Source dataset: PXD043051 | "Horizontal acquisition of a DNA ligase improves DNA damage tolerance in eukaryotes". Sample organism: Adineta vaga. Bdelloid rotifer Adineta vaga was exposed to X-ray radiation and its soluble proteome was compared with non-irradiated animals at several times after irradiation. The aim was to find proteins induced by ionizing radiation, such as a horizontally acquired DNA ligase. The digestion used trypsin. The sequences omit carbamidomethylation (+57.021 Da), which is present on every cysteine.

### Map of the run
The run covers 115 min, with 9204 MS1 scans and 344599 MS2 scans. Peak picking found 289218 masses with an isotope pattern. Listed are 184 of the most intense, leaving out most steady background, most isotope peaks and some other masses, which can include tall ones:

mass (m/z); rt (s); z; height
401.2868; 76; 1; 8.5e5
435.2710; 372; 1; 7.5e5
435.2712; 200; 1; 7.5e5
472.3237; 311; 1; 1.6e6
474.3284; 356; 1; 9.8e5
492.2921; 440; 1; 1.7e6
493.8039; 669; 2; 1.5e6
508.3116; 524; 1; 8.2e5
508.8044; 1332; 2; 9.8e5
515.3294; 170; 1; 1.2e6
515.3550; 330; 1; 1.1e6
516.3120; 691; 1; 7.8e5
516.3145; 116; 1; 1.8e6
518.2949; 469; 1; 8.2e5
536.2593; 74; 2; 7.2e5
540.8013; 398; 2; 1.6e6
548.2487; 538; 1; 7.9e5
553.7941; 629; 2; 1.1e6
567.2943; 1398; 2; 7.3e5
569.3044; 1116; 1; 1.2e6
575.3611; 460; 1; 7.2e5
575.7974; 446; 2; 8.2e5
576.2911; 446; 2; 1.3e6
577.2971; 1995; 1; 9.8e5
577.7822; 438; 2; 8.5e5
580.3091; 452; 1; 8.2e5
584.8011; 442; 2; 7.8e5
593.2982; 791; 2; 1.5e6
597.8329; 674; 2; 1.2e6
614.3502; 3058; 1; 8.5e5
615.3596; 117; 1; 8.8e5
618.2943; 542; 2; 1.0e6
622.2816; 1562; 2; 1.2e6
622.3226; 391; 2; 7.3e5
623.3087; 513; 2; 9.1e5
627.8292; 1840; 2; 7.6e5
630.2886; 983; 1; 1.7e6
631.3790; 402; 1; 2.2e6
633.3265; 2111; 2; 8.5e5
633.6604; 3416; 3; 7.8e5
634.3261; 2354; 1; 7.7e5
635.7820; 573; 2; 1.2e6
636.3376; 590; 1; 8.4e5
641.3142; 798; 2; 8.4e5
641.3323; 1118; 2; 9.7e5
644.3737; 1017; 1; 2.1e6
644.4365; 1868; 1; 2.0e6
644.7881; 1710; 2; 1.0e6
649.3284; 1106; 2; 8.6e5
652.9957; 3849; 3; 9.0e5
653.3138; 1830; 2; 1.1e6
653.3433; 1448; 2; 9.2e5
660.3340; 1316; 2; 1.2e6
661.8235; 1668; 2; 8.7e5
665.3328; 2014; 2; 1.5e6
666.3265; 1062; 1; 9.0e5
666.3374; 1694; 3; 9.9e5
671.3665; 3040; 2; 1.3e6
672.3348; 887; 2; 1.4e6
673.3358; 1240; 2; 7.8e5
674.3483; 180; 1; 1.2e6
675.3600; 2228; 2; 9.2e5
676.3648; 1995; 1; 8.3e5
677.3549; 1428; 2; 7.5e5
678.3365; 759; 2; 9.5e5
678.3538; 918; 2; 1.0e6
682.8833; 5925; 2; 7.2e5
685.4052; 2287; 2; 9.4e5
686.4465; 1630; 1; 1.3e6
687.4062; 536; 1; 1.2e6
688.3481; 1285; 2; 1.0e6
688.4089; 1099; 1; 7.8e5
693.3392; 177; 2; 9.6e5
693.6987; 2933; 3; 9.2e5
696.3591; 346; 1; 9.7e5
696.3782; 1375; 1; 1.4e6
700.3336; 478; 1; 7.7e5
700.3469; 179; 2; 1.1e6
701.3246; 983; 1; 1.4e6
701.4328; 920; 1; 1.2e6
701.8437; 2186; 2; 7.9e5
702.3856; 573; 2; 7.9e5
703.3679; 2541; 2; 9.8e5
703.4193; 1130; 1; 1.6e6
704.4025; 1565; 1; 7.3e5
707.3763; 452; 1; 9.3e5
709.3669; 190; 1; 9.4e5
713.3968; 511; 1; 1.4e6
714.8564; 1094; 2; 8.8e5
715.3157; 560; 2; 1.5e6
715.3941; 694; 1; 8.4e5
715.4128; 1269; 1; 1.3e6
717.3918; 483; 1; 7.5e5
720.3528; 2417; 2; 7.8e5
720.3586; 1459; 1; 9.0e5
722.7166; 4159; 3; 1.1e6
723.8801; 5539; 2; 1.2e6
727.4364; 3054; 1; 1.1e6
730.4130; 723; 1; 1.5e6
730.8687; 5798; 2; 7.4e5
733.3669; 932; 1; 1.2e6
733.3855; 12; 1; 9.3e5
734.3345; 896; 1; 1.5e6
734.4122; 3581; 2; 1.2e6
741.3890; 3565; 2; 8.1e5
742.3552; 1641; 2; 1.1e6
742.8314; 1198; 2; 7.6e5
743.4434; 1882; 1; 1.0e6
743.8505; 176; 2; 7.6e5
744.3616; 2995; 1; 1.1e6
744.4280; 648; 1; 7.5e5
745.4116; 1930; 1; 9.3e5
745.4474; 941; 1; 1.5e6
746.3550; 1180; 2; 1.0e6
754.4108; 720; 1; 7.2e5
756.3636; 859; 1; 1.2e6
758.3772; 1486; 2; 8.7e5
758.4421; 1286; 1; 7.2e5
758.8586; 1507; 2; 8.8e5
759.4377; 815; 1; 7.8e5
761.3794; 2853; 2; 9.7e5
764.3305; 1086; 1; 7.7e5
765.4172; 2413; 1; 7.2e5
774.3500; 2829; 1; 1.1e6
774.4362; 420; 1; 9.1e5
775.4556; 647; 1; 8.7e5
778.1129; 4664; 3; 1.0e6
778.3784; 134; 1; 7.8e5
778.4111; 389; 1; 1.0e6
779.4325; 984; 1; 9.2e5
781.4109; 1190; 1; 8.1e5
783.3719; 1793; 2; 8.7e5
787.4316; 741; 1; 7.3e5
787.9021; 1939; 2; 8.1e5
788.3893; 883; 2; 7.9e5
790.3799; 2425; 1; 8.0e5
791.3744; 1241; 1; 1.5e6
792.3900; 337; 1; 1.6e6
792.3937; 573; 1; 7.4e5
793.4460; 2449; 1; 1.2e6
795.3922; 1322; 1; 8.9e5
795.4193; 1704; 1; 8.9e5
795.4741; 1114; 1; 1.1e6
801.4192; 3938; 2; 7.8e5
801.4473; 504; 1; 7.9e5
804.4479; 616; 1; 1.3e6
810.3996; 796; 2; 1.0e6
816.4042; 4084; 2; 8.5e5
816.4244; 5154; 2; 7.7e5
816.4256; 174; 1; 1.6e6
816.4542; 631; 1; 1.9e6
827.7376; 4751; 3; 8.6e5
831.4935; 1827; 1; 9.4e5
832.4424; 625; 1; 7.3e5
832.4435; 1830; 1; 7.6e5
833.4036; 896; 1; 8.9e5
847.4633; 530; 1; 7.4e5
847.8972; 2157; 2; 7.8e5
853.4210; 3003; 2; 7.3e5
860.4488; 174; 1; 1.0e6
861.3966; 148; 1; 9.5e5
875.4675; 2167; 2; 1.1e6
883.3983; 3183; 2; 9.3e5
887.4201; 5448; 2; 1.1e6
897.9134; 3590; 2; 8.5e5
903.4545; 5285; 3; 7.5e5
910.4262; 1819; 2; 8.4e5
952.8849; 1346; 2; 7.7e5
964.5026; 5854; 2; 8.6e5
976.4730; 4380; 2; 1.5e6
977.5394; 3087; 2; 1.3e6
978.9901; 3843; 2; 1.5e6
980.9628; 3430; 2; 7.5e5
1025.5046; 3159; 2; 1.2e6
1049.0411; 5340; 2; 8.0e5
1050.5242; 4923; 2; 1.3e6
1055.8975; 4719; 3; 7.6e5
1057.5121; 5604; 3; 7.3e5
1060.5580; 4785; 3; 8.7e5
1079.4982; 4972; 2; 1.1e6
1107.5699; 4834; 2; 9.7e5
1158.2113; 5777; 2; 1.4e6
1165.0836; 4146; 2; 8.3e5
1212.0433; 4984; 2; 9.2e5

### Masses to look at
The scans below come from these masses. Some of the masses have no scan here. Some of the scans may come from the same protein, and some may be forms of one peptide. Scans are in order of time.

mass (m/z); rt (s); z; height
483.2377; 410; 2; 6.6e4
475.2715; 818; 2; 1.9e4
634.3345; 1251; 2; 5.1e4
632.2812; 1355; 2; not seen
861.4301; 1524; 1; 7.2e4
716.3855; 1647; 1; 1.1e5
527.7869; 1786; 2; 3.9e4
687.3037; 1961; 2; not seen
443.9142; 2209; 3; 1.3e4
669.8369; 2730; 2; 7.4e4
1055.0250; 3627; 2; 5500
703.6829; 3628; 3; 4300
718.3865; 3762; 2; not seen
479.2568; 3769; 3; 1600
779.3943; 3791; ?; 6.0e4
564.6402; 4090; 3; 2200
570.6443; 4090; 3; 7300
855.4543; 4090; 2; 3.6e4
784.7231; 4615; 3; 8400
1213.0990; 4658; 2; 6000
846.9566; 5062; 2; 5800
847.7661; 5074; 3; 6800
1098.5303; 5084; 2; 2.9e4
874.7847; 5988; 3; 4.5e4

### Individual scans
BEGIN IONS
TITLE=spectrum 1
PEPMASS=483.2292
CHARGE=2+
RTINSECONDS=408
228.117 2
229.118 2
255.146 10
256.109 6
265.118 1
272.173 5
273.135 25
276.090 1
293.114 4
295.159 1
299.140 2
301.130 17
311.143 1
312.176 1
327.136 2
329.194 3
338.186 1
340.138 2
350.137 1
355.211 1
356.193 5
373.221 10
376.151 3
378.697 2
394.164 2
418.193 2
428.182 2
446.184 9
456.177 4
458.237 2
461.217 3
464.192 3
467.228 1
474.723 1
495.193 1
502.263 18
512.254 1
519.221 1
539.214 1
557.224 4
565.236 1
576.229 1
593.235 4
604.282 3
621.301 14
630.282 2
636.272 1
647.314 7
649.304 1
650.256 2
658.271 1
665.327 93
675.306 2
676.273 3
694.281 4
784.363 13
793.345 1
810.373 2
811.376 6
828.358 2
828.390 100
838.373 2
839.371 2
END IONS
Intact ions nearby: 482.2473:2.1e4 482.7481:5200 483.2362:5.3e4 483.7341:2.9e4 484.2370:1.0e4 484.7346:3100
Possible identities:
1. HYYETPR [99%]
Protein: PCI domain-containing protein (EDS130_LOCUS29109, A0A815BVX2, Adineta ricciae)
Fragment ions: {"255.15": "y2-NH3", "265.12": "internal-YE-CO", "272.17": "y2", "273.14": "a2", "293.11": "internal-YE", "299.14": "internal-YY-CO", "301.13": "b2", "327.14": "internal-YY", "355.21": "y3-H2O", "356.19": "y3-NH3", "373.22": "y3", "376.15": "internal-YET-H2O", "394.16": "internal-YET", "446.18": "b3-H2O", "456.18": "internal-YYE", "464.19": "b3", "502.26": "y4", "557.22": "internal-YYET", "593.24": "b4", "647.31": "y5-H2O", "665.33": "y5", "676.27": "b5-H2O", "694.28": "b5", "810.37": "y6-H2O", "828.39": "y6"}

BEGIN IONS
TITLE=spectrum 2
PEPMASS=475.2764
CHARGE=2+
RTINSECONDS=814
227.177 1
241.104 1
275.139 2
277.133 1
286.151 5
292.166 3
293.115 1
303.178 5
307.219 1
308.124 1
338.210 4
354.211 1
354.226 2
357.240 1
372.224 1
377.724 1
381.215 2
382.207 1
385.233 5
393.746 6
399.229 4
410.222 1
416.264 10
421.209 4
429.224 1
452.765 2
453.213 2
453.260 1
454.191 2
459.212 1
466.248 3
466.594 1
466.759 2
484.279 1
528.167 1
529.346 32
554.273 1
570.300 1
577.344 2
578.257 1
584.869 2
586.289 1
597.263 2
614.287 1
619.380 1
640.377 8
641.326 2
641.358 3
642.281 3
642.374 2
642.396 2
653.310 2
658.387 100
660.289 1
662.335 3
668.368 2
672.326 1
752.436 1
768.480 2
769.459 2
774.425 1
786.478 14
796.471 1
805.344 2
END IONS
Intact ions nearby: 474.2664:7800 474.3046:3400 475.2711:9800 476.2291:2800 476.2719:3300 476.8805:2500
Possible identities:
1. YKELLQR [90%]
Protein: PCI domain-containing protein (EDS130_LOCUS29109, A0A815BVX2, Adineta ricciae)
Fragment ions: {"227.18": "internal-LL", "275.14": "b2-NH3", "286.15": "y2-NH3", "292.17": "b2", "303.18": "y2", "385.23": "y6-NH3 2+", "393.75": "y6 2+", "416.26": "y3", "421.21": "b3", "484.28": "internal-ELLQ", "529.35": "y4", "640.38": "y5-H2O", "641.36": "y5-NH3", "658.39": "y5", "768.48": "y6-H2O", "769.46": "y6-NH3", "786.48": "y6"}

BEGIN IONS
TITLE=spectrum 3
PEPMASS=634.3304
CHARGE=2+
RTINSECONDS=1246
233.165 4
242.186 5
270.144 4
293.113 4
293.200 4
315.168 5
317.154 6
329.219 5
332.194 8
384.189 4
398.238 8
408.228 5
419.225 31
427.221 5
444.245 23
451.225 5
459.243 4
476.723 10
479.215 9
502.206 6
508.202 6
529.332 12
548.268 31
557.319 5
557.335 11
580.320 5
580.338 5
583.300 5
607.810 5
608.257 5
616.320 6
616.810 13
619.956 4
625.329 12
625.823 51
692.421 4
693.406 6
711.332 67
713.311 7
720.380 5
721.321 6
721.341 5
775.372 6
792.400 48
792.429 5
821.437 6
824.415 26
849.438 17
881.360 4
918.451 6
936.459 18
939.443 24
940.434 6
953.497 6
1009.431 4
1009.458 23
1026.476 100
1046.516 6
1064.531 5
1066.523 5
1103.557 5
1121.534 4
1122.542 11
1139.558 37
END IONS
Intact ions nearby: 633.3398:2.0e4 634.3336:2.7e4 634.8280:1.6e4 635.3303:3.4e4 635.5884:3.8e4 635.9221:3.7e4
Possible identities:
1. KLSDIYESQGK [99%]
Protein: a variant or close relative of PCI domain-containing protein (EDS130_LOCUS29109, A0A815BVX2, Adineta ricciae)
Fragment ions: {"242.19": "b2", "293.11": "internal-YE", "315.17": "y3-NH3", "329.22": "b3", "332.19": "y3", "419.23": "y4", "427.22": "b4-NH3", "444.25": "b4", "479.22": "internal-SDIY", "508.20": "internal-YESQ", "529.33": "a5", "548.27": "y5", "557.34": "b5", "625.33": "parent-H2O 2+", "625.82": "parent-NH3 2+", "711.33": "y6", "821.44": "a7", "824.42": "y7", "849.44": "b7", "918.45": "b8-H2O", "936.46": "b8", "939.44": "y8", "1009.46": "y9-NH3", "1026.48": "y9", "1046.52": "b9-H2O", "1064.53": "b9", "1122.54": "y10-NH3", "1139.56": "y10"}

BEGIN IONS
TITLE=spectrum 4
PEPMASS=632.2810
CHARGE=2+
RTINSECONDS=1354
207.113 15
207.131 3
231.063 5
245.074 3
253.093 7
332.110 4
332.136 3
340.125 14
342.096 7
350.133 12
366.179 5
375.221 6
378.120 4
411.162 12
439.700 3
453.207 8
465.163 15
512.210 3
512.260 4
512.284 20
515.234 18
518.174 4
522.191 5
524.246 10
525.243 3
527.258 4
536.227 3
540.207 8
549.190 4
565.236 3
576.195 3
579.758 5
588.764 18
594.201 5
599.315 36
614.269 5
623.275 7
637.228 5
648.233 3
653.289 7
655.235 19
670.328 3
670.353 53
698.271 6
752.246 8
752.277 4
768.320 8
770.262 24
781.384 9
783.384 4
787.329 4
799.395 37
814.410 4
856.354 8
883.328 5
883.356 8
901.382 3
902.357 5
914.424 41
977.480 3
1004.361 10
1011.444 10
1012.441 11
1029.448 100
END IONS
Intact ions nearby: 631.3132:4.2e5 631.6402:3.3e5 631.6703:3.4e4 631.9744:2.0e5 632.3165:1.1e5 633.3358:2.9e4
Possible identities:
1. SFDDEASHDLK [99%]
Protein: PCI domain-containing protein (EDS130_LOCUS29109, A0A815BVX2, Adineta ricciae)
Fragment ions: {"207.11": "a2", "231.06": "internal-DD", "253.09": "internal-HD", "340.13": "internal-SHD", "350.13": "b3", "366.18": "internal-HDL", "375.22": "y3", "411.16": "internal-ASHD", "453.21": "internal-SHDL", "465.16": "b4", "512.28": "y4", "515.23": "y9 2+", "576.20": "b5-H2O", "579.76": "y10-H2O 2+", "588.76": "y10 2+", "594.20": "b5", "599.32": "y5", "623.28": "parent-H2O 2+", "670.35": "y6", "752.28": "b7", "781.38": "y7-H2O", "799.40": "y7", "914.42": "y8", "1004.36": "b9", "1011.44": "y9-H2O", "1012.44": "y9-H2O iso1", "1029.45": "y9"}

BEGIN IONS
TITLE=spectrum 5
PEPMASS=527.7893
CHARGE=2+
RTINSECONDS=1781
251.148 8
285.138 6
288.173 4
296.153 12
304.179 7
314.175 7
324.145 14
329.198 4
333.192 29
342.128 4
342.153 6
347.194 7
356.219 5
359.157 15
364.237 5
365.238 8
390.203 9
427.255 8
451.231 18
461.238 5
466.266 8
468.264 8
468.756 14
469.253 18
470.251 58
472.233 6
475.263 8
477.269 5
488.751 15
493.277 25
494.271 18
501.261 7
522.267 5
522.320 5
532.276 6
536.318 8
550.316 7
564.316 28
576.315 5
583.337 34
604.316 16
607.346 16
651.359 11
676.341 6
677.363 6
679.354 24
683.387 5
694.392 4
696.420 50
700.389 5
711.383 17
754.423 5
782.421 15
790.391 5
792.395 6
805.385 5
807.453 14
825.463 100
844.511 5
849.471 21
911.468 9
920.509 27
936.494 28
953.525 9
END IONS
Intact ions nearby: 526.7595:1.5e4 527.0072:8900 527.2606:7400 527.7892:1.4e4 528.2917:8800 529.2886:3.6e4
Possible identities:
1. TQELIHWK [50%]
2. TQEIIHWK [50%]
Protein: PCI domain-containing protein (EDS130_LOCUS29109, A0A815BVX2, Adineta ricciae)
Fragment ions, taking the likeliest candidate: {"296.15": "internal-HW-CO", "324.15": "internal-HW", "333.19": "y2", "342.13": "b3-NH3", "356.22": "internal-ELI", "359.16": "b3", "364.24": "internal-LIH", "468.26": "y7-H2O 2+", "468.76": "y7-NH3 2+", "470.25": "y3", "477.27": "y7 2+", "493.28": "internal-ELIH", "550.32": "internal-LIHW", "583.34": "y4", "696.42": "y5", "807.45": "y6-H2O", "825.46": "y6", "936.49": "y7-NH3", "953.53": "y7"}

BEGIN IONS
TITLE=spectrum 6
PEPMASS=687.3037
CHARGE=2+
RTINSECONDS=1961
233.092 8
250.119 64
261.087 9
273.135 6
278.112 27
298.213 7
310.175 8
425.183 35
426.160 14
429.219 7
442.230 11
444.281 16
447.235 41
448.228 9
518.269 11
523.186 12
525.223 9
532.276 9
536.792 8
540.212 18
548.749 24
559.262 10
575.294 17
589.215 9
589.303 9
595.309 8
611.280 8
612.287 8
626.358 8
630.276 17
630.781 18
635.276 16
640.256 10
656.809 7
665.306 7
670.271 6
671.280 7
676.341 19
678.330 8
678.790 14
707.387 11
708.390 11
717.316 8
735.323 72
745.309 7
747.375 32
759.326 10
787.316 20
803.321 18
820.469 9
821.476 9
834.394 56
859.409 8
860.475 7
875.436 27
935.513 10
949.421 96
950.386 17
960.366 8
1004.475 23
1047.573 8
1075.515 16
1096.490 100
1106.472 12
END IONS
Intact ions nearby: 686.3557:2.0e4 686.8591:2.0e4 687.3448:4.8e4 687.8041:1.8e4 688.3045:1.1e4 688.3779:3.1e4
Possible identities:
1. NYFDVCQHYK [99%]
Protein: PCI domain-containing protein (EDS130_LOCUS29109, A0A815BVX2, Adineta ricciae) (or a close relative)
Fragment ions: {"250.12": "a2", "261.09": "b2-NH3", "278.11": "b2", "310.18": "y2", "425.18": "b3", "447.24": "y3", "523.19": "b4-NH3", "525.22": "internal-VCQH", "540.21": "b4", "548.75": "y8 2+", "575.29": "y4", "589.22": "internal-CQHY", "630.28": "y9 2+", "630.78": "y9 2+ iso1", "678.79": "parent-NH3 2+", "735.32": "y5", "834.39": "y6", "949.42": "y7", "1096.49": "y8"}

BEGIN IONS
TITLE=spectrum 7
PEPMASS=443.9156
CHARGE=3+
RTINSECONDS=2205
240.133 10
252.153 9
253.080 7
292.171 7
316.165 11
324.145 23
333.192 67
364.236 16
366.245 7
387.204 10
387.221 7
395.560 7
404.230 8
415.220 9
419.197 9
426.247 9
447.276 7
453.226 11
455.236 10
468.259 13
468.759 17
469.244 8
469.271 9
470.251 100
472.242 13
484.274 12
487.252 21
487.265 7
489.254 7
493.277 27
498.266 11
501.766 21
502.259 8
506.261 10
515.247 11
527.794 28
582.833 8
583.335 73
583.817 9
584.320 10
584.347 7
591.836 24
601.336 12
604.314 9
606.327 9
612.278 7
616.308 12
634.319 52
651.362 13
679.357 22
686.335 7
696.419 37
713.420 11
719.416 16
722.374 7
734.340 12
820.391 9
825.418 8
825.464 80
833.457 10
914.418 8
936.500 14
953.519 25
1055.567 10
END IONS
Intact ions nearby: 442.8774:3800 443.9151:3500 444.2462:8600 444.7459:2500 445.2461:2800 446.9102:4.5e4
Possible identities:
1. FKTQELIHWK [50%]
2. FKTQEIIHWK [50%]
Protein: PCI domain-containing protein (EDS130_LOCUS29109, A0A815BVX2, Adineta ricciae)
Fragment ions, taking the likeliest candidate: {"292.17": "y4 2+", "316.17": "y2-NH3", "324.15": "internal-HW", "333.19": "y2", "364.24": "internal-LIH", "404.23": "y6-H2O 2+", "453.23": "y3-NH3", "468.26": "y7-H2O 2+", "470.25": "y3", "472.24": "internal-TQEL", "484.27": "internal-QELI", "487.25": "internal-KTQE", "487.27": "b4-H2O", "493.28": "internal-ELIH", "582.83": "y9-H2O 2+", "583.34": "y4", "591.84": "y9 2+", "606.33": "a5", "616.31": "b5-H2O", "634.32": "b5", "696.42": "y5", "825.46": "y6", "936.50": "y7-NH3", "953.52": "y7"}

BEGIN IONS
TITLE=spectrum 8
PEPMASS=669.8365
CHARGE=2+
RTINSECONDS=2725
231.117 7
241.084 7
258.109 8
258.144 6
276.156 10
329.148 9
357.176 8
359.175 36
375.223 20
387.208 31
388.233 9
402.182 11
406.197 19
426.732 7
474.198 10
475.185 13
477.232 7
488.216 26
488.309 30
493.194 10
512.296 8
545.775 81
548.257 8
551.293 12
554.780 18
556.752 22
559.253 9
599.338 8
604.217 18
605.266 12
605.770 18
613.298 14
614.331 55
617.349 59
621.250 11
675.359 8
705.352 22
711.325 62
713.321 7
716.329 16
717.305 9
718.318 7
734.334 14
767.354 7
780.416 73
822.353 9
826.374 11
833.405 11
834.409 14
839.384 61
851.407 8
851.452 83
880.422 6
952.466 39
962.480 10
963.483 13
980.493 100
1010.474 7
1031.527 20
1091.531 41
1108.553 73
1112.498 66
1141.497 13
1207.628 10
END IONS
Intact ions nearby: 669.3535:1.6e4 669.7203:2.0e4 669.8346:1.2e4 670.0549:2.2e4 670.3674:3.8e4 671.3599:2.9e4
Possible identities:
1. MVQEAYELVEK [99%]
Protein: PCI domain-containing protein (EDS130_LOCUS29109, A0A815BVX2, Adineta ricciae)
Fragment ions: {"231.12": "b2", "258.11": "internal-QE", "258.14": "y2-H2O", "276.16": "y2", "329.15": "internal-QEA", "357.18": "internal-VQE", "359.18": "b3", "375.22": "y3", "406.20": "internal-YEL", "477.23": "internal-AYEL", "488.22": "b4", "488.31": "y4", "493.19": "internal-EAYE", "545.78": "y9-H2O 2+", "554.78": "y9 2+", "559.25": "b5", "599.34": "y5-H2O", "617.35": "y5", "780.42": "y6", "851.45": "y7", "962.48": "y8-H2O", "980.49": "y8", "1091.53": "y9-NH3", "1108.55": "y9", "1207.63": "y10"}

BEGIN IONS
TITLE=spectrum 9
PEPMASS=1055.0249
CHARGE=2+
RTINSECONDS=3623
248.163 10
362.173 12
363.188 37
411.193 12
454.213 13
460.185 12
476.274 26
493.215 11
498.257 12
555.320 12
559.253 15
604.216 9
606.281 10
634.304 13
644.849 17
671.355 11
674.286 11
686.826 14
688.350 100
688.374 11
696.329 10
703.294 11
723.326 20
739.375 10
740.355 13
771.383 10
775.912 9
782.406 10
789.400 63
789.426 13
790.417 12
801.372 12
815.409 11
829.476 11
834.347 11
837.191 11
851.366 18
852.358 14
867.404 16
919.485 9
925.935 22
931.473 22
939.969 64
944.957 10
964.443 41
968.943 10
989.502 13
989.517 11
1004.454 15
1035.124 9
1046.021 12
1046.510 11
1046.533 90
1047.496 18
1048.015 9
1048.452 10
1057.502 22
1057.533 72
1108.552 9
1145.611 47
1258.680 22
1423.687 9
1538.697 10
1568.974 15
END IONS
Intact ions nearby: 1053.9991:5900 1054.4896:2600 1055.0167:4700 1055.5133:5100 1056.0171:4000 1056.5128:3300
Relative to scan 8, the neutral mass is about 770.38 Da heavier. Recurring here: scan 8's b5. Moved by the same mass, divided by the ion's charge: scan 8's y2 to 1046.53 (y9 here), y3 to 1145.61 (y10 here), y4 to 1258.68 (y11 here), y9 2+ to 939.97 (y16 2+ here).
Possible identities:
1. MVQEAYELVEKTPDLDTK [99%]
Protein: PCI domain-containing protein (EDS130_LOCUS29109, A0A815BVX2, Adineta ricciae)
Fragment ions: {"248.16": "y2", "363.19": "y3", "476.27": "y4", "559.25": "b5", "688.35": "y6", "771.38": "y7-H2O", "775.91": "y13 2+", "789.40": "y7", "834.35": "b7-NH3", "851.37": "b7", "931.47": "y16-NH3 2+", "939.97": "y16 2+", "964.44": "b8", "989.50": "y17 2+", "1046.02": "parent-H2O 2+", "1046.51": "parent-NH3 2+", "1046.53": "y9", "1145.61": "y10", "1258.68": "y11"}

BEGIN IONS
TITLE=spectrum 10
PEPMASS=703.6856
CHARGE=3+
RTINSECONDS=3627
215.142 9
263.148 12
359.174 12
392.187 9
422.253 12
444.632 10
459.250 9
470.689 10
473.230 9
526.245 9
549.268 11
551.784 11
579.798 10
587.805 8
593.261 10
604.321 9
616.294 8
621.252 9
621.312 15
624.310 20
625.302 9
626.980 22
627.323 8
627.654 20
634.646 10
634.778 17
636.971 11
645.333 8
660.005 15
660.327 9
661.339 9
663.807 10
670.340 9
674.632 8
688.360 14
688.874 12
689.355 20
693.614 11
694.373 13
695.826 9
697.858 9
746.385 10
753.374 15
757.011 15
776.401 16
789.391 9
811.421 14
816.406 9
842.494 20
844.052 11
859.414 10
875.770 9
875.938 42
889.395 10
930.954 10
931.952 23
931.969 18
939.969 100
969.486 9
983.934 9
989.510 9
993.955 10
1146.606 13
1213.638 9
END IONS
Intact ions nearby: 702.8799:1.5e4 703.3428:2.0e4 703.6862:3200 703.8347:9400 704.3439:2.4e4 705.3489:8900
Same neutral mass as scan 9, at another charge and at about the same time. The peaks in common include that scan's y6, y7, y16 2+ and y17 2+.
Possible identities:
1. MVQEAYELVEKTPDLDTK [90%]
Protein: PCI domain-containing protein (EDS130_LOCUS29109, A0A815BVX2, Adineta ricciae)
Fragment ions: {"359.17": "b3", "459.25": "y8 2+", "626.98": "y16 3+", "660.01": "y17 3+", "670.34": "y6-H2O", "688.36": "y6", "694.37": "y12 2+", "789.39": "y7", "811.42": "y14 2+", "875.94": "y15 2+", "930.95": "y16-H2O 2+", "939.97": "y16 2+", "989.51": "y17 2+"}

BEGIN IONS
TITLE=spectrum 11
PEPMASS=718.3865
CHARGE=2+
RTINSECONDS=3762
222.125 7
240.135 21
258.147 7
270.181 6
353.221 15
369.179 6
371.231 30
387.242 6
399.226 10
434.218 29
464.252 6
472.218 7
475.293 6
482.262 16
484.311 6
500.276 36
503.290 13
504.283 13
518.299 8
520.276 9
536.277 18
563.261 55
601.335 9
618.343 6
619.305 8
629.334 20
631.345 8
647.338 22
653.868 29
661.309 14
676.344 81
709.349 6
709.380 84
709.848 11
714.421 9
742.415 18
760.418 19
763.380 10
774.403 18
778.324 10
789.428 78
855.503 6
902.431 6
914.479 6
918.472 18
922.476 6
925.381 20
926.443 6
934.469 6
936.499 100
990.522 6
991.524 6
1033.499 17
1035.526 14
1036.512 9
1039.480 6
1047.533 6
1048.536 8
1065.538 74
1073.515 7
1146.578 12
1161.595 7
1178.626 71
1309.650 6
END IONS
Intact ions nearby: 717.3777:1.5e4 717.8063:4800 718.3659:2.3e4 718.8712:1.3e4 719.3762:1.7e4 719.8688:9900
Possible identities:
1. EKLEFLLEQMR [50%]
2. EKIEFLLEQMR [50%]
Protein: PCI domain-containing protein (EDS130_LOCUS29109, A0A815BVX2, Adineta ricciae)
Fragment ions, taking the likeliest candidate: {"240.14": "b2-H2O", "258.15": "b2", "353.22": "b3-H2O", "371.23": "b3", "434.22": "y3", "482.26": "b4-H2O", "500.28": "b4", "503.29": "internal-LEFL", "518.30": "internal-KLEF", "563.26": "y4", "629.33": "b5-H2O", "647.34": "b5", "653.87": "y10 2+", "676.34": "y5", "709.38": "parent-H2O 2+", "742.42": "b6-H2O", "760.42": "b6", "789.43": "y6", "855.50": "b7-H2O", "936.50": "y7", "1047.53": "y8-H2O", "1048.54": "y8-H2O iso1", "1065.54": "y8", "1161.60": "y9-NH3", "1178.63": "y9"}

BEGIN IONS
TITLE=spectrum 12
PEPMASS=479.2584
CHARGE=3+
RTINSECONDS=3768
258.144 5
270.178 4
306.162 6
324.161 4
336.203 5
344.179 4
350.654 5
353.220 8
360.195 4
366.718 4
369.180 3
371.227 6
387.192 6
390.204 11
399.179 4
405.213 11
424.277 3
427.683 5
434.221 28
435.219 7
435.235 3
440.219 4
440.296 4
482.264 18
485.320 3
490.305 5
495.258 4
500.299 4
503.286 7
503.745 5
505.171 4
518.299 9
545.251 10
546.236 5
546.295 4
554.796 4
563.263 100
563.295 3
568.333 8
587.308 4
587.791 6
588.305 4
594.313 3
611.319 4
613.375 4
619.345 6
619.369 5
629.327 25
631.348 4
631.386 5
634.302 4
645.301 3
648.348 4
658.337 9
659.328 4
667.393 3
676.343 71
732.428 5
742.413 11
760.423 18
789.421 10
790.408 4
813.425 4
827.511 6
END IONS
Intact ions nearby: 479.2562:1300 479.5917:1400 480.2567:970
Possible identities:
1. EKLEFLLEQMR [50%]
2. EKIEFLLEQMR [50%]
Protein: PCI domain-containing protein (EDS130_LOCUS29109, A0A815BVX2, Adineta ricciae)
Fragment ions, taking the likeliest candidate: {"258.14": "b2", "306.16": "y2", "353.22": "b3-H2O", "371.23": "b3", "390.20": "internal-LEF", "434.22": "y3", "482.26": "b4-H2O", "503.29": "internal-LEFL", "518.30": "internal-KLEF", "545.25": "y4-H2O", "546.24": "y4-NH3", "563.26": "y4", "629.33": "b5-H2O", "658.34": "y5-H2O", "659.33": "y5-NH3", "676.34": "y5", "732.43": "a6", "742.41": "b6-H2O", "760.42": "b6", "789.42": "y6"}

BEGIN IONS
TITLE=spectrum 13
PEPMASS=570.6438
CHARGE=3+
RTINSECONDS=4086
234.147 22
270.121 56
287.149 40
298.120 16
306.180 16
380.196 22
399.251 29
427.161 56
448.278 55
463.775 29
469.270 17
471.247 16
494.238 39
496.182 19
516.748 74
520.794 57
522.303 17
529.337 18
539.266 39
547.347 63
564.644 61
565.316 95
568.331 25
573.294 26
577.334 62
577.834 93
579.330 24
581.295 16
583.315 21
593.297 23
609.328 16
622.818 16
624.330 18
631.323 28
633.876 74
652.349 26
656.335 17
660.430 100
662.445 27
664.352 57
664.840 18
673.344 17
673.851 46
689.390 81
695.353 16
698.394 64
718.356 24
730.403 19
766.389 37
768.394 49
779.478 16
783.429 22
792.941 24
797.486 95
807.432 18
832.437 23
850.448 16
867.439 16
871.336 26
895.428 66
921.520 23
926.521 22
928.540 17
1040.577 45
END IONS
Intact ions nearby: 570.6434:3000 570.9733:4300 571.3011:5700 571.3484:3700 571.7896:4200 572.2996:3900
Possible identities:
1. QWELLNEHIVTLSK [99%]
Protein: PCI domain-containing protein (EDS130_LOCUS29109, A0A815BVX2, Adineta ricciae)
Fragment ions: {"234.15": "y2", "287.15": "a2", "298.12": "b2-NH3", "380.20": "internal-EHI", "399.25": "y7 2+", "427.16": "b3-NH3", "448.28": "y4", "463.78": "y8 2+", "494.24": "internal-LNEH", "516.75": "b8-H2O 2+", "520.79": "y9 2+", "529.34": "y5-H2O", "539.27": "b4-H2O", "547.35": "y5", "564.64": "parent-H2O 3+", "568.33": "y10-H2O 2+", "573.29": "b9-H2O 2+", "577.33": "y10 2+", "622.82": "b10-H2O 2+", "633.88": "y11 2+", "652.35": "b5-H2O", "660.43": "y6", "673.34": "b11-H2O 2+", "673.85": "b11-NH3 2+", "689.39": "y12-H2O 2+", "698.39": "y12 2+", "766.39": "b6-H2O", "779.48": "y7-H2O", "797.49": "y7", "895.43": "b7-H2O", "926.52": "y8", "1040.58": "y9"}

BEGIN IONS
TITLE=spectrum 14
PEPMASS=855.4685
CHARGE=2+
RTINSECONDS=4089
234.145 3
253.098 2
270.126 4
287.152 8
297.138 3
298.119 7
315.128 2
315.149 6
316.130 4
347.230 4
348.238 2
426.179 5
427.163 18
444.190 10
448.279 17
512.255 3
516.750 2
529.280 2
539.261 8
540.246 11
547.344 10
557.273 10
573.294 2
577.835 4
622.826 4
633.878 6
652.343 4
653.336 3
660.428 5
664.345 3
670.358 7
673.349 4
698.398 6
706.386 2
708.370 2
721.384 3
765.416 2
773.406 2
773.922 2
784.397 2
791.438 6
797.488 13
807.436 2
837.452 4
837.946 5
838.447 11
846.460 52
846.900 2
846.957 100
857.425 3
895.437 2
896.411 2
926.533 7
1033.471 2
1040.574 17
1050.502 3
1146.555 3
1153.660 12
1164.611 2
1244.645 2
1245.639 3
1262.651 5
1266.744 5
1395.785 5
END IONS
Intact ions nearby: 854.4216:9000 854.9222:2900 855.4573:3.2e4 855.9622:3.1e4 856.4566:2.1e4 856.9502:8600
Same neutral mass as scan 13, at another charge and at about the same time. The peaks in common include scan 13's y4, y5, y6, y7, y8, y9, y11 2+ and y12 2+.
Possible identities:
1. QWELLNEHIVTLSK [99%]
Protein: PCI domain-containing protein (EDS130_LOCUS29109, A0A815BVX2, Adineta ricciae)
Fragment ions: {"234.15": "y2", "287.15": "a2", "297.14": "b2-H2O", "298.12": "b2-NH3", "315.15": "b2", "316.13": "internal-WE", "347.23": "y3", "426.18": "b3-H2O", "427.16": "b3-NH3", "444.19": "b3", "448.28": "y4", "516.75": "b8-H2O 2+", "529.28": "a4", "539.26": "b4-H2O", "540.25": "b4-NH3", "547.34": "y5", "557.27": "b4", "573.29": "b9-H2O 2+", "622.83": "b10-H2O 2+", "633.88": "y11 2+", "652.34": "b5-H2O", "653.34": "b5-NH3", "660.43": "y6", "670.36": "b5", "673.35": "b11-H2O 2+", "698.40": "y12 2+", "773.41": "b13-H2O 2+", "784.40": "b6", "791.44": "y13 2+", "797.49": "y7", "846.46": "parent-H2O 2+", "846.96": "parent-NH3 2+", "895.44": "b7-H2O", "896.41": "b7-NH3", "926.53": "y8", "1033.47": "b8-NH3", "1040.57": "y9", "1050.50": "b8", "1146.56": "b9-NH3", "1153.66": "y10", "1244.65": "b10-H2O", "1245.64": "b10-NH3", "1262.65": "b10", "1266.74": "y11", "1395.79": "y12"}

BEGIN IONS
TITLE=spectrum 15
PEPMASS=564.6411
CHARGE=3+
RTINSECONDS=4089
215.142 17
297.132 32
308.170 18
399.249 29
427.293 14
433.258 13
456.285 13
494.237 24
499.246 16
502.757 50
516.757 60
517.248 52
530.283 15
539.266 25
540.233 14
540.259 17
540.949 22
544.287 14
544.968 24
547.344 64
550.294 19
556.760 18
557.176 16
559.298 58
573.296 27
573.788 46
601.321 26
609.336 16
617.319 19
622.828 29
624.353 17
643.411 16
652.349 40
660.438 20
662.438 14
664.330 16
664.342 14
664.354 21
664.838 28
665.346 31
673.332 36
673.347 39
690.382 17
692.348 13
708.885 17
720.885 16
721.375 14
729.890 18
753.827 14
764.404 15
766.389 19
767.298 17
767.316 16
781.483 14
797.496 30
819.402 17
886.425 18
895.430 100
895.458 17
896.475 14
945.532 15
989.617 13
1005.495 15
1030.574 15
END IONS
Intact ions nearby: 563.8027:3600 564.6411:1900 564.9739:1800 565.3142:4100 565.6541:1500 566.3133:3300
Relative to scan 13, the neutral mass is about 18.01 Da lighter. Shared peaks include scan 13's y5, y6, y7 and y7 2+.
Possible identities:
1. QWELLNE[Dehydrated]HIVTLSK [70%]
2. QWE[Dehydrated]LLNEHIVTLSK [15%]
Protein: PCI domain-containing protein (EDS130_LOCUS29109, A0A815BVX2, Adineta ricciae)
Fragment ions, taking the likeliest candidate: {"215.14": "internal-TL", "297.13": "b2-H2O", "399.25": "y7 2+", "427.29": "internal-IVTL", "516.76": "b8 2+", "539.27": "b4-H2O", "547.34": "y5", "573.30": "b9 2+", "622.83": "b10 2+", "643.41": "y6-NH3", "652.35": "b5-H2O", "660.44": "y6", "664.34": "b11-H2O 2+", "664.84": "b11-NH3 2+", "673.35": "b11 2+", "720.89": "b12-H2O 2+", "721.38": "b12-NH3 2+", "729.89": "b12 2+", "764.40": "b13-H2O 2+", "766.39": "b6-H2O", "797.50": "y7", "895.43": "b7"}

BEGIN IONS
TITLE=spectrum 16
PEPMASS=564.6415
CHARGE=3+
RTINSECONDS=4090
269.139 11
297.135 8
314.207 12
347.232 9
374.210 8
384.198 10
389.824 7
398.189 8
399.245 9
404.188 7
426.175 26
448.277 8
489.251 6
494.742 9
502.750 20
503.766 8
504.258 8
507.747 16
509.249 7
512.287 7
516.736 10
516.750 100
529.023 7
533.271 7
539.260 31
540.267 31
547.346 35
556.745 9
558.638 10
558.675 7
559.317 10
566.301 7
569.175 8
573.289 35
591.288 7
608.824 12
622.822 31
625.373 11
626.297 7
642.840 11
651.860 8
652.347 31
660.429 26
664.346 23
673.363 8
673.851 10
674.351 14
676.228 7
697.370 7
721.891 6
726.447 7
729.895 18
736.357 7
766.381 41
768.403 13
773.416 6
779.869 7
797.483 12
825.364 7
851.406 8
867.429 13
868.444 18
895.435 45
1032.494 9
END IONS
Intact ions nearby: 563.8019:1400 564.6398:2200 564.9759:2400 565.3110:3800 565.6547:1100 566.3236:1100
Possible identities:
1. QWE[Dehydrated]LLNEHIVTLSK [45%]
2. QWELLNE[Dehydrated]HIVTLSK [40%]
Protein: PCI domain-containing protein (EDS130_LOCUS29109, A0A815BVX2, Adineta ricciae)
Fragment ions, taking the likeliest candidate: {"297.14": "b2-H2O", "314.21": "internal-IVT", "347.23": "y3", "398.19": "a3", "399.25": "y7 2+", "426.18": "b3", "448.28": "y4", "507.75": "b8-H2O 2+", "512.29": "y9-NH3 2+", "516.75": "b8 2+", "539.26": "b4", "547.35": "y5", "558.64": "parent-H2O 3+", "573.29": "b9 2+", "622.82": "b10 2+", "625.37": "y11-NH3 2+", "652.35": "b5", "660.43": "y6", "664.35": "b11-H2O 2+", "729.90": "b12 2+", "766.38": "b6", "773.42": "b13 2+", "797.48": "y7", "895.44": "b7", "1032.49": "b8"}

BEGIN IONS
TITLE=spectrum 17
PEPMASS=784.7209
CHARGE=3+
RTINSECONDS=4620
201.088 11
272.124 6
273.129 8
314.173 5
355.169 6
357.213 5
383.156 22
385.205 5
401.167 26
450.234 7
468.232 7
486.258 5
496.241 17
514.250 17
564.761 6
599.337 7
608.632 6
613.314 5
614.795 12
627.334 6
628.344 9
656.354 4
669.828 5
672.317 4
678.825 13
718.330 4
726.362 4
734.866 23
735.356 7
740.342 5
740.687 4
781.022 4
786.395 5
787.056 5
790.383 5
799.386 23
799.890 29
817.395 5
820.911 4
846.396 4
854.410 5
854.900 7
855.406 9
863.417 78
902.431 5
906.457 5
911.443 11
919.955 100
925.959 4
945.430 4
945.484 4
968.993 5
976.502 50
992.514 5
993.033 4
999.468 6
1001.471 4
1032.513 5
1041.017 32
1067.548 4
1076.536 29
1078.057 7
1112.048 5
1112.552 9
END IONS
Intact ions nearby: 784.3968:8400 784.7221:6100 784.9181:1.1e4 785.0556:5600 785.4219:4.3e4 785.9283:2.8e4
Possible identities:
1. EAAEILQELQVETYGTMDRR [99%]
Protein: PCI domain-containing protein (EDS130_LOCUS29109, A0A815BVX2, Adineta ricciae)
Fragment ions: {"201.09": "b2", "272.12": "b3", "314.17": "internal-AEI", "383.16": "b4-H2O", "401.17": "b4", "486.26": "a5", "496.24": "b5-H2O", "514.25": "b5", "564.76": "y9 2+", "599.34": "a6", "627.33": "b6", "718.33": "y6-NH3", "734.87": "y12 2+", "735.36": "y6", "790.38": "y13-H2O 2+", "799.39": "y13 2+", "799.89": "y13 2+ iso1", "854.41": "y14-H2O 2+", "854.90": "y14-NH3 2+", "855.41": "y14-NH3 2+ iso1", "863.42": "y14 2+", "911.44": "y15-NH3 2+", "919.96": "y15 2+", "976.50": "y16 2+", "999.47": "y8", "1032.51": "y17-NH3 2+", "1041.02": "y17 2+", "1076.54": "y18 2+", "1112.05": "y19 2+", "1112.55": "y19 2+ iso1"}

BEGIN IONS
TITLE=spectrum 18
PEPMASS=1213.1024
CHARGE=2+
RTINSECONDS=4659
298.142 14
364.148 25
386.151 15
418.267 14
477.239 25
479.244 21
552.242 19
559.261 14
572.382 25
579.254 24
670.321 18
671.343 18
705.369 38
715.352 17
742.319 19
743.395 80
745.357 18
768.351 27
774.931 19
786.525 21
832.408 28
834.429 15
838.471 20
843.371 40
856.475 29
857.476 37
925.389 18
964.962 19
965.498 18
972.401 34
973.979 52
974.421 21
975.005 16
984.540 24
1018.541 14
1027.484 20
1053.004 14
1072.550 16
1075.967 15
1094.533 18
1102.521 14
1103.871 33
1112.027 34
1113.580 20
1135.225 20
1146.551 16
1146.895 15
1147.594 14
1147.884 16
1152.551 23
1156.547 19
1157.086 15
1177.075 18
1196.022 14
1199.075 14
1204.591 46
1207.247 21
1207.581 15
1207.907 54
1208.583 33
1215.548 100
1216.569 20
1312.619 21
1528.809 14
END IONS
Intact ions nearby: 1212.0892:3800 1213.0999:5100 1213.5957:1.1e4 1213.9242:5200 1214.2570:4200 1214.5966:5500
Possible identities:
1. TKEAAEILQELQVETYGTMDR [90%]
Protein: PCI domain-containing protein (EDS130_LOCUS29109, A0A815BVX2, Adineta ricciae)
Fragment ions: {"579.25": "y5", "742.32": "y6", "743.40": "b7", "838.47": "b8-H2O", "843.37": "y7", "856.48": "b8", "972.40": "y8", "984.54": "b9", "1113.58": "b10", "1204.59": "parent-NH3 2+", "1312.62": "y11"}

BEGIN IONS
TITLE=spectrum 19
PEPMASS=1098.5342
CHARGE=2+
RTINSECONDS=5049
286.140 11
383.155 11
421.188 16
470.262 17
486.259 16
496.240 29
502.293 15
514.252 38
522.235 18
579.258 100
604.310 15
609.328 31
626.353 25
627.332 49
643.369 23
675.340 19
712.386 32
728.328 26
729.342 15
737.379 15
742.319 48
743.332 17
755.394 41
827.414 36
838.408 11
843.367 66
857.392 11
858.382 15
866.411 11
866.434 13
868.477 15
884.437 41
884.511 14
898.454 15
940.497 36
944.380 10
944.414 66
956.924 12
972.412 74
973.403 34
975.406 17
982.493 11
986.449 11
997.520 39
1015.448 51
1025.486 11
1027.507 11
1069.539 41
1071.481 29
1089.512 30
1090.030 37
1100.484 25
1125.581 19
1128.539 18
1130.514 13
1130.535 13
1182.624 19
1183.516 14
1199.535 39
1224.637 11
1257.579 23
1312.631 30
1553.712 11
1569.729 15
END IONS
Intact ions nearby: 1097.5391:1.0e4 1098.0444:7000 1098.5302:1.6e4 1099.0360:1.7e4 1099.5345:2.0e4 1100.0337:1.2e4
Relative to scan 17, this peptide measures about 156.09 Da lighter. The peaks in common include scan 17's b5 and b6. Moved by the same mass, divided by the ion's charge: that scan's y6 to 579.26 (y5 here), y8 to 843.37 (y7 here), y16 2+ to 898.45 (y15 2+ here).
Possible identities:
1. EAAEILQELQVETYGTMDR [99%]
Protein: PCI domain-containing protein (EDS130_LOCUS29109, A0A815BVX2, Adineta ricciae)
Fragment ions: {"383.16": "b4-H2O", "421.19": "y3", "470.26": "internal-ELQV", "486.26": "a5", "496.24": "b5-H2O", "514.25": "b5", "522.24": "y4", "579.26": "y5", "609.33": "b6-H2O", "627.33": "b6", "737.38": "b7-H2O", "742.32": "y6", "755.39": "b7", "843.37": "y7", "866.43": "b8-H2O", "884.44": "b8", "898.45": "y15 2+", "972.41": "y8", "997.52": "b9", "1025.49": "y18-NH3 2+", "1071.48": "y9", "1125.58": "b10", "1199.54": "y10", "1224.64": "b11", "1312.63": "y11", "1569.73": "y13"}

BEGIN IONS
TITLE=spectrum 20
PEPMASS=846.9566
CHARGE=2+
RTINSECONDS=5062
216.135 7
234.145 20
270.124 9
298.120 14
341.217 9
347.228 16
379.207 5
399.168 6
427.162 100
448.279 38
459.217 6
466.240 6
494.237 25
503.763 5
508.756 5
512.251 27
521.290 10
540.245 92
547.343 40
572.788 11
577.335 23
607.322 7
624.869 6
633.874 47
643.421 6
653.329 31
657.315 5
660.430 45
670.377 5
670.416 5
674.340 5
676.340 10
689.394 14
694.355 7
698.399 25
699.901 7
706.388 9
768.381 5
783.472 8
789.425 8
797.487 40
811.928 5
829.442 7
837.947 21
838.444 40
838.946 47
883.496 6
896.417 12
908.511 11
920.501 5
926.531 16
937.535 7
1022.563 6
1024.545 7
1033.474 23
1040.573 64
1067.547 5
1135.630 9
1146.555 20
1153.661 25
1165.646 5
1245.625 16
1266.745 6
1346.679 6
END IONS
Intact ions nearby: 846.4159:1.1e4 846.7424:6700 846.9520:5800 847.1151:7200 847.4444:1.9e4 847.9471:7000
Compared with scan 13, the neutral mass is about 17.01 Da lighter. Shared peaks include that scan's y5, y6, y7, y8, y9, y10 2+, y11 2+ and y12 2+.
Possible identities:
1. [Gln->pyro-Glu]-QWELLNEHIVTLSK [99%]
Protein: PCI domain-containing protein (EDS130_LOCUS29109, A0A815BVX2, Adineta ricciae)
Fragment ions: {"216.14": "y2-H2O", "234.15": "y2", "270.12": "a2", "298.12": "b2", "341.22": "internal-LLN", "347.23": "y3", "399.17": "a3", "427.16": "b3", "448.28": "y4", "494.24": "internal-LNEH", "512.25": "a4", "540.25": "b4", "547.34": "y5", "577.34": "y10 2+", "624.87": "y11-H2O 2+", "633.87": "y11 2+", "653.33": "b5", "660.43": "y6", "689.39": "y12-H2O 2+", "698.40": "y12 2+", "797.49": "y7", "837.95": "parent-H2O 2+", "838.44": "parent-NH3 2+", "838.95": "parent-NH3 2+ iso1", "896.42": "b7", "908.51": "y8-H2O", "926.53": "y8", "1022.56": "y9-H2O", "1033.47": "b8", "1040.57": "y9", "1146.56": "b9", "1153.66": "y10", "1245.63": "b10", "1266.75": "y11", "1346.68": "b11"}

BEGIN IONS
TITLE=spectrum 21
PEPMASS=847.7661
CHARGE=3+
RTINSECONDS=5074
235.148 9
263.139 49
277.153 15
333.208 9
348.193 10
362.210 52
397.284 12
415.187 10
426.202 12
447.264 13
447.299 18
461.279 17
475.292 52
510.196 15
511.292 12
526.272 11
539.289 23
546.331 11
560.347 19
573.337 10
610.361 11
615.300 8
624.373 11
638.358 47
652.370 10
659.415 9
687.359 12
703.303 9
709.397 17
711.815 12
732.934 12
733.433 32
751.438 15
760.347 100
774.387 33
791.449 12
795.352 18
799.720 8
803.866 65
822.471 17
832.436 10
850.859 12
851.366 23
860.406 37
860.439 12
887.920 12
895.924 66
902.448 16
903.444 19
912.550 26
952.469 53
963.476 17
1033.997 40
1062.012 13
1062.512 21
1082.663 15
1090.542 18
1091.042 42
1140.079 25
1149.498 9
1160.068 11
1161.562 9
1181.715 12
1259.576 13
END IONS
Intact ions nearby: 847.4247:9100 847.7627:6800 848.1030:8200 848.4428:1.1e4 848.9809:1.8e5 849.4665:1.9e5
Possible identities:
1. YVVLYLALSPYNNEQSDFLHR [99%]
Protein: a variant or close relative of PCI domain-containing protein (EDS130_LOCUS29109, A0A815BVX2, Adineta ricciae)
Fragment ions: {"235.15": "a2", "263.14": "b2", "277.15": "internal-LY", "348.19": "internal-YLA", "362.21": "b3", "447.30": "a4", "461.28": "internal-LYLA", "475.29": "b4", "610.36": "a5", "638.36": "b5", "687.36": "y5", "703.30": "y11-NH3 2+", "711.82": "y11 2+", "733.43": "b6-H2O", "751.44": "b6", "760.35": "y12 2+", "774.39": "y6", "795.35": "y13-NH3 2+", "803.87": "y13 2+", "822.47": "b7", "860.41": "y14 2+", "895.92": "y15 2+", "902.45": "y7", "952.47": "y16 2+", "1034.00": "y17 2+", "1090.54": "y18 2+", "1091.04": "y18 2+ iso1", "1140.08": "y19 2+", "1259.58": "y10"}

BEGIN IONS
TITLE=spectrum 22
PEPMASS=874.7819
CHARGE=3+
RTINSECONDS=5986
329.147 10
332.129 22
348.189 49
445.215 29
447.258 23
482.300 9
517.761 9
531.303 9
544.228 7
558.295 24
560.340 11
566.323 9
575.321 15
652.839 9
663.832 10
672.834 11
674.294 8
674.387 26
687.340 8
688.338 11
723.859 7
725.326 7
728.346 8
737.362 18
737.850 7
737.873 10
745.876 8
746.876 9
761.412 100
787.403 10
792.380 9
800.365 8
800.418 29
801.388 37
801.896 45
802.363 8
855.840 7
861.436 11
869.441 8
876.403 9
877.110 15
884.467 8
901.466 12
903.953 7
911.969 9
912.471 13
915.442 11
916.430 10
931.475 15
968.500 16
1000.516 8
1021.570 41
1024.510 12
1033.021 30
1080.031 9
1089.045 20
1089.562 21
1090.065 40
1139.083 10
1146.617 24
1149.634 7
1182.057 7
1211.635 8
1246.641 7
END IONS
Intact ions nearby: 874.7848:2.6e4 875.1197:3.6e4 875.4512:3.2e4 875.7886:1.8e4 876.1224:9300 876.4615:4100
Possible identities: not identified

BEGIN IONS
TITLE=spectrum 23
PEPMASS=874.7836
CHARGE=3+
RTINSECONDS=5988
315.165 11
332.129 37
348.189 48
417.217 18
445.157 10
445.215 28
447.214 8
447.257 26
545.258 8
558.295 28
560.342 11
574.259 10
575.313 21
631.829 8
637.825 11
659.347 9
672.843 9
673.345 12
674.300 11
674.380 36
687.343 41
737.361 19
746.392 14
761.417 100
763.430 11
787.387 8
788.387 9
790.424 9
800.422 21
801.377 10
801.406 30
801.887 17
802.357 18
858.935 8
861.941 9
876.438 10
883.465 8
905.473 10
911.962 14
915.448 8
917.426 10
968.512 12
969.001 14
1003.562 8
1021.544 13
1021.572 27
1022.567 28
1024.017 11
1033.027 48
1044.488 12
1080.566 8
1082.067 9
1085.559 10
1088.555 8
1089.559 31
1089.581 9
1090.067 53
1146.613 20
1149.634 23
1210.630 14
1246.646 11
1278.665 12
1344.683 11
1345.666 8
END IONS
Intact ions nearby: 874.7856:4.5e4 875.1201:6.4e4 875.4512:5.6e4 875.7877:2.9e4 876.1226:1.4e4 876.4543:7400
Possible identities: unidentified

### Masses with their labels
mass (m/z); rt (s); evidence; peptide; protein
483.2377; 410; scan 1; HYYETPR; PCI domain-containing protein (A0A815BVX2)
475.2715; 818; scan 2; YKELLQR; PCI domain-containing protein (A0A815BVX2)
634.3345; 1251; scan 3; KLSDIYESQGK; a variant or close relative of PCI domain-containing protein (A0A815BVX2)
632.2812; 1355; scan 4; SFDDEASHDLK; PCI domain-containing protein (A0A815BVX2)
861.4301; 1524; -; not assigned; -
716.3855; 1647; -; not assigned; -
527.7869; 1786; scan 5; TQELIHWK (I or L uncertain); PCI domain-containing protein (A0A815BVX2)
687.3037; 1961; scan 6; NYFDVCQHYK; PCI domain-containing protein (A0A815BVX2) (or a close relative)
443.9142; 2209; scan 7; FKTQELIHWK (I or L uncertain); PCI domain-containing protein (A0A815BVX2)
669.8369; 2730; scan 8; MVQEAYELVEK; PCI domain-containing protein (A0A815BVX2)
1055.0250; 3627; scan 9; MVQEAYELVEKTPDLDTK; PCI domain-containing protein (A0A815BVX2)
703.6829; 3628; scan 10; MVQEAYELVEKTPDLDTK; PCI domain-containing protein (A0A815BVX2)
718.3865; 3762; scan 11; EKLEFLLEQMR (I or L uncertain); PCI domain-containing protein (A0A815BVX2)
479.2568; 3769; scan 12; EKLEFLLEQMR (I or L uncertain); PCI domain-containing protein (A0A815BVX2)
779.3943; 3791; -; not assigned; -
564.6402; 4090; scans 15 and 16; QWELLNE[Dehydrated]HIVTLSK (site uncertain); PCI domain-containing protein (A0A815BVX2)
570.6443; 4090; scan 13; QWELLNEHIVTLSK; PCI domain-containing protein (A0A815BVX2)
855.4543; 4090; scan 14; QWELLNEHIVTLSK; PCI domain-containing protein (A0A815BVX2)
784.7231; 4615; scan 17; EAAEILQELQVETYGTMDRR; PCI domain-containing protein (A0A815BVX2)
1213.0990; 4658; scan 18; TKEAAEILQELQVETYGTMDR; PCI domain-containing protein (A0A815BVX2)
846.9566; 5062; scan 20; [Gln->pyro-Glu]-QWELLNEHIVTLSK; PCI domain-containing protein (A0A815BVX2)
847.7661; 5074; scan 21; YVVLYLALSPYNNEQSDFLHR; a variant or close relative of PCI domain-containing protein (A0A815BVX2)
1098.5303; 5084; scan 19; EAAEILQELQVETYGTMDR; PCI domain-containing protein (A0A815BVX2)
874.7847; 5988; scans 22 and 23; not assigned; -

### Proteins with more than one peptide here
- Scans 1, 2, 3, 4, 5, 6, 7, 8, 9, 10, 11, 12, 13, 14, 15, 16, 17, 18, 19, 20 and 21: 15 peptides of PCI domain-containing protein (EDS130_LOCUS29109, A0A815BVX2, Adineta ricciae) or of its close relatives.